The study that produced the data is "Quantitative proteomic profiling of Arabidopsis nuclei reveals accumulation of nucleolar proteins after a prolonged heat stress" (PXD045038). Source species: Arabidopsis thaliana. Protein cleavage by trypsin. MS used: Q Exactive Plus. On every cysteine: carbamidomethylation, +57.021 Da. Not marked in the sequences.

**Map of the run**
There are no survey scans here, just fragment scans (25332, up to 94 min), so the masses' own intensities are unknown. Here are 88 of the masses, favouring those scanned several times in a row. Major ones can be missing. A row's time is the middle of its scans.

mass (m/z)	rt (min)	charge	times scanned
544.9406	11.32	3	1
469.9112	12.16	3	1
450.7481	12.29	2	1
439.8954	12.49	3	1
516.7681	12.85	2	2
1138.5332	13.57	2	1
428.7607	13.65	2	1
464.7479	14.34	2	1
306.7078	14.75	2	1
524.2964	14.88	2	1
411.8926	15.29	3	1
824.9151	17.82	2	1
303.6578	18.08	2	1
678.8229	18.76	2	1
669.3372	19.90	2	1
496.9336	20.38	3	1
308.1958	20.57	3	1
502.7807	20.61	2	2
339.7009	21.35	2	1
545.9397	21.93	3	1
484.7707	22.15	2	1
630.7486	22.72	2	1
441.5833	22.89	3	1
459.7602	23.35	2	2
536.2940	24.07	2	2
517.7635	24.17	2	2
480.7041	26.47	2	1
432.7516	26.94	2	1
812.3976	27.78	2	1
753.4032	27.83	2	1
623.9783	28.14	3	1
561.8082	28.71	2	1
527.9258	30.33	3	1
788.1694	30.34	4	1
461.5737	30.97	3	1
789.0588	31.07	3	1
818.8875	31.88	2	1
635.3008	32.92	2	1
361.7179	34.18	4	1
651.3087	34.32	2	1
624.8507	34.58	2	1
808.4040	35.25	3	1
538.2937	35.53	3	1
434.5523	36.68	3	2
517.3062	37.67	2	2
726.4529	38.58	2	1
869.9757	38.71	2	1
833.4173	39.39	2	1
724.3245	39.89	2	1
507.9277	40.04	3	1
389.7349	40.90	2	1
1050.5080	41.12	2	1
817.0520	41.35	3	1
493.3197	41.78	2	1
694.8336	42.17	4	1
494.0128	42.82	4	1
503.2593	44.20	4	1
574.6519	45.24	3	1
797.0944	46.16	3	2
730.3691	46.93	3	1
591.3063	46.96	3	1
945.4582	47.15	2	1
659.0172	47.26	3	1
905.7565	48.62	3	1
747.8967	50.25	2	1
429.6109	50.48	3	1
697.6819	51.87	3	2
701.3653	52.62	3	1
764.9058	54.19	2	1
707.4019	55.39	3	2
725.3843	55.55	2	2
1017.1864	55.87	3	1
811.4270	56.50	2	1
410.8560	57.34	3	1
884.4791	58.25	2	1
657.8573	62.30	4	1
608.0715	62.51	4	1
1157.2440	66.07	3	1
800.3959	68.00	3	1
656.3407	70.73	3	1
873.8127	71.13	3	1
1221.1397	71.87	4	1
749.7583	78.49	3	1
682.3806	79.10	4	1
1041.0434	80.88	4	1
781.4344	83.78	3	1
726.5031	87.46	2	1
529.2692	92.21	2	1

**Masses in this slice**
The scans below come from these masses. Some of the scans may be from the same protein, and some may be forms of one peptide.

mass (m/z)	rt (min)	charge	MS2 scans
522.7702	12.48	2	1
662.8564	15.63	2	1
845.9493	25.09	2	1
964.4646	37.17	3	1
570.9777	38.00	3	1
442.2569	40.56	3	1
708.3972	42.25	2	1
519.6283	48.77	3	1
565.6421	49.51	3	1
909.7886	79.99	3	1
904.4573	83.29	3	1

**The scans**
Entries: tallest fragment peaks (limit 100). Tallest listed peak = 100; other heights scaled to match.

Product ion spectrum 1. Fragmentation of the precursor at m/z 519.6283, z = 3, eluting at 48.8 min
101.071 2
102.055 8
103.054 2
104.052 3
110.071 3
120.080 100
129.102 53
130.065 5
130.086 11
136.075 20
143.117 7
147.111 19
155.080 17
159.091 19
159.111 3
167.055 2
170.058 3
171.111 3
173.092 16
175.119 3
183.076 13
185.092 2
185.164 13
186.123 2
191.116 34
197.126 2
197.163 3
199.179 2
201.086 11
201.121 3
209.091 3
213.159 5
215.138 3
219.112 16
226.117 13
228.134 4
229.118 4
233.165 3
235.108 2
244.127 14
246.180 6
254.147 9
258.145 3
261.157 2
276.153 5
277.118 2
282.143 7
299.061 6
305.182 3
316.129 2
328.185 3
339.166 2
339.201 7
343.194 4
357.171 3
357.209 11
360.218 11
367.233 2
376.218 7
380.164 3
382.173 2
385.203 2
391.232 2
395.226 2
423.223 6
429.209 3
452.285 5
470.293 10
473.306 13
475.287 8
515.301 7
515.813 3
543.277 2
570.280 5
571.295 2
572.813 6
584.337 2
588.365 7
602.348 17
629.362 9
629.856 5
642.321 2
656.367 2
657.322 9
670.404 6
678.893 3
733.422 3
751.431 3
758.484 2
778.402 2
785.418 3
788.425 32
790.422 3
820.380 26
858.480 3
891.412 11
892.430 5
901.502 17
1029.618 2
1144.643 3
Matches:
1) EAVLDKLWEINVK, high, 99%
Labelled peaks: a_1+ 102.06, y_1-H2O+ 129.10, y_1-NH3+ 130.09, y_1+ 147.11, W immonium 159.09, a_2+ 173.09, b_2-H2O+ 183.08, b_2+ 201.09, y_2+ 246.18, b_3-H2O+ 282.14, VLD internal 328.19, y_3-NH3+ 343.19, LDK internal 357.21, y_3+ 360.22, b_7-H2O++ 376.22, b_4-H2O+ 395.23, LWE internal 429.21, LDKL internal 470.29, y_4+ 473.31, y_8++ 515.30, y_9++ 572.81, y_5-H2O+ 584.34, y_5+ 602.35, y_10++ 629.36, b_6+ 656.37, y_11++ 678.89, b_7-H2O+ 751.43, y_6+ 788.43, y_7+ 901.50, y_8+ 1029.62, y_9+ 1144.64

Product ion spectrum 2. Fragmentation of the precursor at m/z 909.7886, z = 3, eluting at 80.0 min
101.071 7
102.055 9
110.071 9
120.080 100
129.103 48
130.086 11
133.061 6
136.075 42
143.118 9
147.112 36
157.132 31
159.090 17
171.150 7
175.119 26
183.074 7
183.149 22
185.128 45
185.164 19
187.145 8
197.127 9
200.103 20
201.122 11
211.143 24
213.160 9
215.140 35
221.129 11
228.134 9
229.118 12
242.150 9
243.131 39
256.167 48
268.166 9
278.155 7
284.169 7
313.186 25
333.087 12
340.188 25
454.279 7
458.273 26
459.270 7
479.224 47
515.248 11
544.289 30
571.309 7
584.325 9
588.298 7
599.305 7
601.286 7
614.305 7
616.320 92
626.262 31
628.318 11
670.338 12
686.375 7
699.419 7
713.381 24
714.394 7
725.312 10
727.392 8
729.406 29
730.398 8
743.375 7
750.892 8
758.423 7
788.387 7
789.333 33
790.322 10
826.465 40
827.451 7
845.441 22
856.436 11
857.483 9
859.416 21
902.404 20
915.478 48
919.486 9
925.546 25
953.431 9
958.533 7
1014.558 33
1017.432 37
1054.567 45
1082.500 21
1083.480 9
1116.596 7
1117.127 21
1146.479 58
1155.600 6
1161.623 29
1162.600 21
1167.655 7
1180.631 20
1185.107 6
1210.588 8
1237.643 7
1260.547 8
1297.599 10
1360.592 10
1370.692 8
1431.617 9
Matches:
1) VVKGDDVIVELEATLEDLYM[Oxidation]GGSMK, high, 99%
Labelled peaks: E immonium 102.06, y_1-H2O+ 129.10, y_1-NH3+ 130.09, Y immonium 136.08, y_1+ 147.11, a_2+ 171.15, y_2+ 278.16, y_5+ 479.22, b_11++ 584.33, b_6+ 614.31, y_6+ 626.26, b_7+ 713.38, y_7+ 789.33, b_8+ 826.47, y_8+ 902.40, b_9+ 925.55, y_9-CH4SO+ 953.43, y_9+ 1017.43, b_10+ 1054.57, y_10+ 1146.48, b_11+ 1167.66, y_12+ 1360.59, y_13+ 1431.62

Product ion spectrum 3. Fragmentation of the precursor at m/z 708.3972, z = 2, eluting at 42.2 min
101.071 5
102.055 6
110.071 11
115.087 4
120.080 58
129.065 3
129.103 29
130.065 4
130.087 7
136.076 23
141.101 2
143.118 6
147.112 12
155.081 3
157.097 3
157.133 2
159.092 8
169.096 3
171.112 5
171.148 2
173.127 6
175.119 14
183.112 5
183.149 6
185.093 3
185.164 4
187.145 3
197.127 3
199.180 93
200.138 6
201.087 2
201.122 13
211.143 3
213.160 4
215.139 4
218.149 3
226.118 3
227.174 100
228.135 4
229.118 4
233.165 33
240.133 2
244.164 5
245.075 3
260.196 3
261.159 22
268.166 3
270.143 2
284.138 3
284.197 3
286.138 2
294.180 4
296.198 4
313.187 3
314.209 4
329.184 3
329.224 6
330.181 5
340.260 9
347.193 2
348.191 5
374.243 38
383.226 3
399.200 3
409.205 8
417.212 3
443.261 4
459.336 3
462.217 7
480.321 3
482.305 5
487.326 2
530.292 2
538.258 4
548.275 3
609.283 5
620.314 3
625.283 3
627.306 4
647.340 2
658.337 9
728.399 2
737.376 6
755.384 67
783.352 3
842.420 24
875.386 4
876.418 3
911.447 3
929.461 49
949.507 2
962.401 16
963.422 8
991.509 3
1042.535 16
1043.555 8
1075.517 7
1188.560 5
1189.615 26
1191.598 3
Matches:
1) IIFLSSPPVDEAK, high, 99%
Labelled peaks: E immonium 102.06, F immonium 120.08, y_1-H2O+ 129.10, y_1-NH3+ 130.09, y_1+ 147.11, SP-CO internal 157.10, SP internal 185.09, PV internal 197.13, a_2+ 199.18, y_2-H2O+ 200.14, EA internal 201.09, y_2-NH3+ 201.12, y_2+ 218.15, b_2+ 227.17, IF-CO internal 233.17, DE internal 245.08, IF internal 261.16, PPV internal 294.18, y_3-H2O+ 329.18, FLS-H2O internal 330.18, y_3+ 347.19, FLS internal 348.19, b_3+ 374.24, PPVD internal 409.21, y_4+ 462.22, b_4+ 487.33, PPVDEA internal 609.28, y_6+ 658.34, y_7-H2O+ 737.38, y_7+ 755.38, y_8+ 842.42, y_9-H2O+ 911.45, y_9+ 929.46, y_10+ 1042.54, y_11+ 1189.62

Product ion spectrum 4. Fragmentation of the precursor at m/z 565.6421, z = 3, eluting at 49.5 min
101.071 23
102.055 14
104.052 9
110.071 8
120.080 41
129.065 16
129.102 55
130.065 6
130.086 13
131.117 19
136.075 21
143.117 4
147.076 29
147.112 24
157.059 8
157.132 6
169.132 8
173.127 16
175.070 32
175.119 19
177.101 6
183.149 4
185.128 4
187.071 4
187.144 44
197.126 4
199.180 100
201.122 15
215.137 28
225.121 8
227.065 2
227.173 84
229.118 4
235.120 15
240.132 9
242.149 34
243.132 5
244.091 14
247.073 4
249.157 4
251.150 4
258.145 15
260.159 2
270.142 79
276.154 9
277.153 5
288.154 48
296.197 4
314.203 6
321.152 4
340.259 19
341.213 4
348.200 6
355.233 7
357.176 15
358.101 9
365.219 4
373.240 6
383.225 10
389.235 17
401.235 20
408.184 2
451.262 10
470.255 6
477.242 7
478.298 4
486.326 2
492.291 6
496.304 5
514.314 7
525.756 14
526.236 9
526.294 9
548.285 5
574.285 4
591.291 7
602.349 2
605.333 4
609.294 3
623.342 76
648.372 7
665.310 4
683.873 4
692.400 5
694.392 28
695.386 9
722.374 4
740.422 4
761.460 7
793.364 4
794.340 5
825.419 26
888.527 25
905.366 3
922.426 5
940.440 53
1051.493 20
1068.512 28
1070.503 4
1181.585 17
Matches:
1) SSILLLQDMAPHLEK, high, 99%
Labelled peaks: Q immonium 101.07, E immonium 102.06, M immonium 104.05, H immonium 110.07, y_1-H2O+ 129.10, y_2-NH3++ 130.07, y_1-NH3+ 130.09, a_2+ 147.08, y_1+ 147.11, b_2-H2O+ 157.06, SI-CO internal 173.13, b_2+ 175.07, IL-CO internal 199.18, SI internal 201.12, LE-CO internal 215.14, LE-H2O internal 225.12, IL internal 227.17, LQ internal 242.15, LE internal 243.13, QD internal 244.09, DM internal 247.07, HL internal 251.15, y_2-H2O+ 258.15, a_3+ 260.16, b_3-H2O+ 270.14, y_2+ 276.15, b_3+ 288.15, SIL internal 314.20, PHL internal 348.20, a_4+ 373.24, b_4-H2O+ 383.23, y_3+ 389.24, b_4+ 401.24, LLQD internal 470.26, PHLE internal 477.24, a_5+ 486.33, b_5-H2O+ 496.30, b_5+ 514.31, y_9-H2O++ 525.76, y_9-NH3++ 526.24, y_4+ 526.29, y_10++ 591.29, y_5-H2O+ 605.33, y_5+ 623.34, y_6+ 694.39, y_12-H2O++ 695.39, y_7+ 825.42, y_8-H2O+ 922.43, y_8+ 940.44, y_9-NH3+ 1051.49, y_9+ 1068.51, y_10+ 1181.59

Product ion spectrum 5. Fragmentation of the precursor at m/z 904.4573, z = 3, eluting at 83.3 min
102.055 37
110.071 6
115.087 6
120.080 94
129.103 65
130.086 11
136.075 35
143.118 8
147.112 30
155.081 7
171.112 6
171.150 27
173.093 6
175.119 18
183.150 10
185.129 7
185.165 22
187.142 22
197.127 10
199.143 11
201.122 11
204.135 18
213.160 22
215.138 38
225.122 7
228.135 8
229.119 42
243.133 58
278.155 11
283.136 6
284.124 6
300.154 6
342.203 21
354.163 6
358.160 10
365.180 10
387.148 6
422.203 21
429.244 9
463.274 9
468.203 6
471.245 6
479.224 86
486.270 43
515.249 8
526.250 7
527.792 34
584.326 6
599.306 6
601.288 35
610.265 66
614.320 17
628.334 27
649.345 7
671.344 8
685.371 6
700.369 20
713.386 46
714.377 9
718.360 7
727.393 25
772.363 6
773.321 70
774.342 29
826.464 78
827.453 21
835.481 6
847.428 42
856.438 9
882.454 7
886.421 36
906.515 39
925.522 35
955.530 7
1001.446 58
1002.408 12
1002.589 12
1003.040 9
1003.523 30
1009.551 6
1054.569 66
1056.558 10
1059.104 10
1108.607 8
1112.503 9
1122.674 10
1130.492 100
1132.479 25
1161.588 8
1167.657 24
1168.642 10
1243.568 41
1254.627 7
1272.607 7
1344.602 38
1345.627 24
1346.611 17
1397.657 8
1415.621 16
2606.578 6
Relative to scan 2, this peptide measures about 15.99 Da lighter. Recurring here: that scan's b_7+, b_8+, b_10+, b_11+, b_11++, y_1+, y_2+ and y_5+. Moved by the same mass: that scan's y_6+ to 610.27, y_7+ to 773.32, y_8+ to 886.42, y_9+ to 1001.45, y_10+ to 1130.49.
Matches:
1) VVKGDDVIVELEATLEDLYMGGSMK, high, 99%
Labelled peaks: E immonium 102.06, y_1-H2O+ 129.10, y_1-NH3+ 130.09, Y immonium 136.08, y_1+ 147.11, AT-H2O internal 155.08, a_2+ 171.15, AT internal 173.09, VI-CO internal 185.17, TL-CO internal 187.14, TL-H2O internal 197.13, b_2+ 199.14, VE-CO internal 201.12, VI internal 213.16, TL internal 215.14, EL-H2O internal 225.12, VE internal 229.12, EL internal 243.13, y_2+ 278.16, IVE internal 342.20, LED internal 358.16, y_3+ 365.18, GDDV internal 387.15, y_4+ 422.20, b_9++ 463.27, VELE internal 471.25, y_5+ 479.22, b_10++ 527.79, b_11++ 584.33, y_6+ 610.27, b_6+ 614.32, b_7+ 713.39, y_7+ 773.32, b_8+ 826.46, y_8+ 886.42, b_9+ 925.52, y_9+ 1001.45, b_10+ 1054.57, y_10+ 1130.49, b_11+ 1167.66, y_11+ 1243.57, y_12+ 1344.60, y_13-H2O+ 1397.66

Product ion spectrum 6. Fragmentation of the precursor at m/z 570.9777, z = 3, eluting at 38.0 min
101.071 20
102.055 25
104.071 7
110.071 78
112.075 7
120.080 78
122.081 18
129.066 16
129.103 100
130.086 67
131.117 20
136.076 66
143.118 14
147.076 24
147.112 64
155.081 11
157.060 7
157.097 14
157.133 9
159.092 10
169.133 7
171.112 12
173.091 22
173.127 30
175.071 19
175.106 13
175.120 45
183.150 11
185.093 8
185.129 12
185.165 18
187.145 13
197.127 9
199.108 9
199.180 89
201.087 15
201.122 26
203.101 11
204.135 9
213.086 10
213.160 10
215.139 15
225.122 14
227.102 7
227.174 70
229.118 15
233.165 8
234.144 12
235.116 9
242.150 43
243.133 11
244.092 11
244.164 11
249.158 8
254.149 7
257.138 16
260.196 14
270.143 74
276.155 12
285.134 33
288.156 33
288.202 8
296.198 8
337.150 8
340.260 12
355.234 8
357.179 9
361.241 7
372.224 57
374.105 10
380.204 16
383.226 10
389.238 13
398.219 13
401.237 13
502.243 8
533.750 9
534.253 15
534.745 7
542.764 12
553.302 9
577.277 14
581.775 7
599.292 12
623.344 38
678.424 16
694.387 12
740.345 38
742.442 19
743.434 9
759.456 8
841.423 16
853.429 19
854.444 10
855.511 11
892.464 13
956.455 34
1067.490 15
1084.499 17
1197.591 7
Compared with scan 4, this peptide measures about 16.01 Da heavier. The peaks in common include scan 4's b_2+, b_3+, b_4+, y_1+, y_2+, y_3+, y_5+ and y_6+. Shifted by that mass, divided by the ion's charge: scan 4's y_7+ to 841.42, y_8+ to 956.46, y_9+ to 1084.50, y_10+ to 1197.59, y_10++ to 599.29.
Matches:
1) SSILLLQDM[Oxidation]APHLEK, high, 99%
Labelled peaks: Q immonium 101.07, E immonium 102.06, H immonium 110.07, y_1-H2O+ 129.10, y_1-NH3+ 130.09, a_2+ 147.08, y_1+ 147.11, b_2-H2O+ 157.06, b_2+ 175.07, b_3-H2O+ 270.14, y_2+ 276.16, b_3+ 288.16, ILL internal 340.26, LLQ internal 355.23, LQD internal 357.18, b_4-H2O+ 383.23, y_3+ 389.24, b_4+ 401.24, y_9-H2O++ 533.75, y_9-NH3++ 534.25, y_9++ 542.76, y_10++ 599.29, y_5+ 623.34, y_6+ 694.39, y_7+ 841.42, y_8+ 956.46, y_9-NH3+ 1067.49, y_9+ 1084.50, y_10+ 1197.59

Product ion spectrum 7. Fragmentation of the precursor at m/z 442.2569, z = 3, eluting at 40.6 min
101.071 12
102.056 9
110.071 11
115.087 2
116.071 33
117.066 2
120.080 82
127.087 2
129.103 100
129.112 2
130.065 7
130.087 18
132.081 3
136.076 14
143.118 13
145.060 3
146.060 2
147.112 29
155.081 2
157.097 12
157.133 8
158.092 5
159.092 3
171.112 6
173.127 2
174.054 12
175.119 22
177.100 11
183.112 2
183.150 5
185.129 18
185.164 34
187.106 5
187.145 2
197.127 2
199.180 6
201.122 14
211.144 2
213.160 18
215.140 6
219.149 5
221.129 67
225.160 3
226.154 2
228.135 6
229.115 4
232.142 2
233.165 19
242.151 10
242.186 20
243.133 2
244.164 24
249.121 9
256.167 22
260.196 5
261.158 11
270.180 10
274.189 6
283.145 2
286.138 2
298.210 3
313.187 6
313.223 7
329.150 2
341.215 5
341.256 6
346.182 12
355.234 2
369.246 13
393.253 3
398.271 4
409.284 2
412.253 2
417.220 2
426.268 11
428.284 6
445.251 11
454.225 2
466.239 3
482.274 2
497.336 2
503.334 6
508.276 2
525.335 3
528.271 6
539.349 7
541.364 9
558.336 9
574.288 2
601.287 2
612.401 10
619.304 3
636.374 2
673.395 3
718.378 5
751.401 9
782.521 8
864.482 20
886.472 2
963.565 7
Matches:
1) TFIVLDKDFVK, high, 99%
Labelled peaks: F immonium 120.08, y_1-H2O+ 129.10, y_1-NH3+ 130.09, y_1+ 147.11, y_3++ 197.13, a_2+ 221.13, b_2+ 249.12, y_3+ 393.25, y_8++ 482.27, y_4+ 508.28, y_5+ 636.37, y_6+ 751.40, y_7+ 864.48, y_8+ 963.57

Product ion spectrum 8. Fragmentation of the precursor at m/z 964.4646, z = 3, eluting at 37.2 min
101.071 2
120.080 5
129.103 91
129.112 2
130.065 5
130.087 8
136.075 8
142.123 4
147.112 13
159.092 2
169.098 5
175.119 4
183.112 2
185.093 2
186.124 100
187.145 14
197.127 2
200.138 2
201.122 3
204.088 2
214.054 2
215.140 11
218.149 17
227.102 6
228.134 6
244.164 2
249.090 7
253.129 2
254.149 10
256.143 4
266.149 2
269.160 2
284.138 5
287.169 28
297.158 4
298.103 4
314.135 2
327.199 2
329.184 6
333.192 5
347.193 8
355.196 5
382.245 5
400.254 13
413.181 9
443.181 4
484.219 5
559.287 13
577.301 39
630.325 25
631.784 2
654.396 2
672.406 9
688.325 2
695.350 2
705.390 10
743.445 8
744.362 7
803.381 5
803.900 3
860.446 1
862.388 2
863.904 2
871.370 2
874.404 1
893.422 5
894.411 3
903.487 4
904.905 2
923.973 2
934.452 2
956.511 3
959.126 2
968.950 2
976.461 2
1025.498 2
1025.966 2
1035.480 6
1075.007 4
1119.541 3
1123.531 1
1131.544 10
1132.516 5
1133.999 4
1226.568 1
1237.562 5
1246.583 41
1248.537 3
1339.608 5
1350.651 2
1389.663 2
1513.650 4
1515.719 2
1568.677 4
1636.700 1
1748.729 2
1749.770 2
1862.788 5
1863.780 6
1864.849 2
Matches:
1) ITGKPESEIESDTDRDNFLNPWEAK, high, 99%
Labelled peaks: F immonium 120.08, y_1-H2O+ 129.10, R immonium 129.11, y_1-NH3+ 130.09, y_1+ 147.11, W immonium 159.09, a_2+ 187.15, b_2-H2O+ 197.13, y_2-H2O+ 200.14, y_2-NH3+ 201.12, b_2+ 215.14, y_2+ 218.15, a_3+ 244.16, b_3-H2O+ 254.15, TGK-H2O internal 269.16, TGK internal 287.17, PES internal 314.14, y_3-H2O+ 329.18, y_3+ 347.19, KPE internal 355.20, b_4-H2O+ 382.25, b_4+ 400.25, PWE internal 413.18, PESE internal 443.18, PWEA internal 484.22, b_11-H2O++ 577.30, y_5+ 630.33, y_11++ 695.35, y_6+ 744.36, y_13++ 803.38, y_16++ 968.95, y_17++ 1025.50, b_20++ 1131.54, y_21-H2O++ 1237.56, y_21++ 1246.58, y_24++ 1389.66

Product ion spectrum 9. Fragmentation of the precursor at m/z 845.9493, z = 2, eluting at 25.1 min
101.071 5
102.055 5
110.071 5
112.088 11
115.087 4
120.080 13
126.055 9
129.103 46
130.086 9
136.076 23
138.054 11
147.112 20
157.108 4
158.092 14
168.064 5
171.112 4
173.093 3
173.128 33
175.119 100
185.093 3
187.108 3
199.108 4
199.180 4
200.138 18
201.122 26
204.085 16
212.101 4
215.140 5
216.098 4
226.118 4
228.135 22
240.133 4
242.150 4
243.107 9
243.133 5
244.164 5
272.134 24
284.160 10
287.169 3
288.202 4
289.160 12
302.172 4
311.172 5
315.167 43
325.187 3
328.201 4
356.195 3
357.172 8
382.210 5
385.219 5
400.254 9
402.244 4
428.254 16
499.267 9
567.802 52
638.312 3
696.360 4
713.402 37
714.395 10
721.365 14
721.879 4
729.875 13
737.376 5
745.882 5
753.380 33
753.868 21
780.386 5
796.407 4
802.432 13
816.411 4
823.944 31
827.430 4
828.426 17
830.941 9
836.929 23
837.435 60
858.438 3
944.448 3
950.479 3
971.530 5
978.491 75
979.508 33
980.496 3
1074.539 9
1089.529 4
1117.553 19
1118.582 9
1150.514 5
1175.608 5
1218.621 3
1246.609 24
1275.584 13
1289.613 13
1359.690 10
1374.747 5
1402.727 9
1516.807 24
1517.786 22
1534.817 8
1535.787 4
Matches:
1) SLNIERPTYTNLNR, high, 99%
Labelled peaks: E immonium 102.06, R-NH3 immonium 112.09, Y immonium 136.08, y_1-H2O+ 157.11, y_1-NH3+ 158.09, PT-CO internal 171.11, a_2+ 173.13, y_1+ 175.12, PT internal 199.11, LN-CO internal 200.14, b_2+ 201.12, IE-CO internal 215.14, TN internal 216.10, LN internal 228.14, IE internal 243.13, y_2-NH3+ 272.13, a_3+ 287.17, y_2+ 289.16, b_3+ 315.17, NIE internal 357.17, y_3-NH3+ 385.22, a_4+ 400.25, y_3+ 402.24, b_4+ 428.25, y_4-NH3+ 499.27, y_9++ 567.80, b_6-NH3+ 696.36, b_6+ 713.40, y_12-NH3++ 737.38, y_12++ 745.88, y_6+ 780.39, y_13++ 802.43, precursor-H2O++ 836.93, precursor-NH3++ 837.44, y_8+ 978.49, b_9+ 1074.54, y_9-NH3+ 1117.55, b_10+ 1175.61, y_10-NH3+ 1246.61, y_11-NH3+ 1359.69, b_12+ 1402.73

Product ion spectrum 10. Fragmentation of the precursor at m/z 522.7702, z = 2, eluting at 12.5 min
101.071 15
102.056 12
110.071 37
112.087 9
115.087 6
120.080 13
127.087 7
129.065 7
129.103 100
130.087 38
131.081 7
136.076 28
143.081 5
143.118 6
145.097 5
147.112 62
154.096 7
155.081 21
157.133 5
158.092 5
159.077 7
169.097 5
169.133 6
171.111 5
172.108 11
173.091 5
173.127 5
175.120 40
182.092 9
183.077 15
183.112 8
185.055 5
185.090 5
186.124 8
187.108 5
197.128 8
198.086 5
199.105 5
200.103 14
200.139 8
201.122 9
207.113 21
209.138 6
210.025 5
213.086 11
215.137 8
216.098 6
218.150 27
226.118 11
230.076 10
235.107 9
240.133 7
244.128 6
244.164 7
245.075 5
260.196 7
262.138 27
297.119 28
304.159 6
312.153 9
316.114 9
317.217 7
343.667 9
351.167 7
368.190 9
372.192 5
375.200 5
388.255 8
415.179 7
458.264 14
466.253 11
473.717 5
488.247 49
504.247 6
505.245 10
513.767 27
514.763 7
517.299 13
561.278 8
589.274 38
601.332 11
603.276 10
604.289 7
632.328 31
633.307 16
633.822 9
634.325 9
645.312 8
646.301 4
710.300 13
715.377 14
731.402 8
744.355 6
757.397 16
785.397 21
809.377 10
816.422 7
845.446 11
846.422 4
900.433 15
Matches:
1) QANVDEAVAK, high, 99%
Labelled peaks: a_1+ 101.07, E immonium 102.06, y_1-H2O+ 129.10, y_1-NH3+ 130.09, y_1+ 147.11, a_2+ 172.11, b_2-H2O+ 182.09, b_2-NH3+ 183.08, b_2+ 200.10, y_2-H2O+ 200.14, y_2-NH3+ 201.12, y_2+ 218.15, b_3-NH3+ 297.12, DEA internal 316.11, y_3+ 317.22, y_4+ 388.26, precursor-H2O++ 513.77, y_5+ 517.30, y_6+ 632.33, b_7-H2O+ 710.30, y_7+ 731.40, b_8-H2O+ 809.38, y_8+ 845.45
Probable co-eluting peptide: DNTNLPSER/2 at m/z 523.25, with y_1+ 175.12, b_2+ 230.08, y_4+ 488.25, y_5+ 601.33, y_6+ 715.38, y_7+ 816.42

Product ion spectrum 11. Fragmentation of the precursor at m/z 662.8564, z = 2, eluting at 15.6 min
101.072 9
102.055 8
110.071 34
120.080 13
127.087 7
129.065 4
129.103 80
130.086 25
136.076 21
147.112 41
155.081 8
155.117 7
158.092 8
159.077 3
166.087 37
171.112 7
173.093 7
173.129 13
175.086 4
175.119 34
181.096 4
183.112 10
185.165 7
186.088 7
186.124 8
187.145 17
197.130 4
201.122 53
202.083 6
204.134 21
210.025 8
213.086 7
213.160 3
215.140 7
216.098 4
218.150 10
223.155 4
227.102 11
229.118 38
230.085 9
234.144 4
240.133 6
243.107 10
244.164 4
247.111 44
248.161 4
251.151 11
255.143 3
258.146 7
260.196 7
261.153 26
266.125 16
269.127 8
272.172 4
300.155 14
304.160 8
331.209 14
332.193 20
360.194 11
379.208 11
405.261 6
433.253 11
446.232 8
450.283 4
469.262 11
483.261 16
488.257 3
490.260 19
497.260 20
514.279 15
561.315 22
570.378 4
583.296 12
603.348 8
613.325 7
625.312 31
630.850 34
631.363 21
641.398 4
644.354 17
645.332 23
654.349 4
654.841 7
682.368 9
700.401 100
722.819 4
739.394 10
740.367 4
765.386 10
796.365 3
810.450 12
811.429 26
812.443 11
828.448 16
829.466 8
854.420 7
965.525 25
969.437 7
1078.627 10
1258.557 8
Matches:
1) VM[Oxidation]IHQPLGTAGGK, high, 99%
Labelled peaks: Q immonium 101.07, H immonium 110.07, y_1-H2O+ 129.10, y_1-NH3+ 130.09, y_1+ 147.11, b_2-CH4SO+ 183.11, AGG internal 186.09, y_2-H2O+ 186.12, y_2+ 204.13, b_2+ 247.11, y_3+ 261.15, y_4+ 332.19, b_3+ 360.19, IHQ internal 379.21, b_4-CH4SO+ 433.25, a_4+ 469.26, y_10++ 483.26, b_9-H2O++ 488.26, y_6+ 490.26, b_4+ 497.26, b_5-CH4SO+ 561.32, y_7+ 603.35, y_12++ 613.33, b_5+ 625.31, precursor-NH3++ 654.35, y_8+ 700.40, y_9-H2O+ 810.45, y_9-NH3+ 811.43, y_9+ 828.45, y_10+ 965.53

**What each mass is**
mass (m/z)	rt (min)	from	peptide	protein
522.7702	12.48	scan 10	QANVDEAVAK	SDRA
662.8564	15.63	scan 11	VM[Oxidation]IHQPLGTAGGK	CLPP3
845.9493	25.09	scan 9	SLNIERPTYTNLNR	TUBA6
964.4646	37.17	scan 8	ITGKPESEIESDTDRDNFLNPWEAK	CLPP3
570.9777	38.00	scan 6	SSILLLQDM[Oxidation]APHLEK	SDRA
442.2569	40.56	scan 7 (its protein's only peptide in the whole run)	TFIVLDKDFVK	GNAT9 (rests on one peptide)
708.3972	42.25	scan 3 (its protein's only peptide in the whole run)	IIFLSSPPVDEAK	CPRD49 (rests on one peptide)
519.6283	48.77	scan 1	EAVLDKLWEINVK	SDRA
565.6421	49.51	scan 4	SSILLLQDMAPHLEK	SDRA
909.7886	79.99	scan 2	VVKGDDVIVELEATLEDLYM[Oxidation]GGSMK	ERDJ3B
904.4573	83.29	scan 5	VVKGDDVIVELEATLEDLYMGGSMK	ERDJ3B

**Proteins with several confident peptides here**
- Scans 1, 4, 6 and 10: 3 peptides of Short-chain dehydrogenase/reductase SDRA (SDRA, Q9S9W2). These scans cover residues 45-54 and 110-137 of its 254 residues.
- Scans 8 and 11: 2 peptides of ATP-dependent Clp protease proteolytic subunit 3, chloroplastic (CLPP3, Q9SXJ6). These scans cover residues 186-198 and 223-247 of its 309 residues.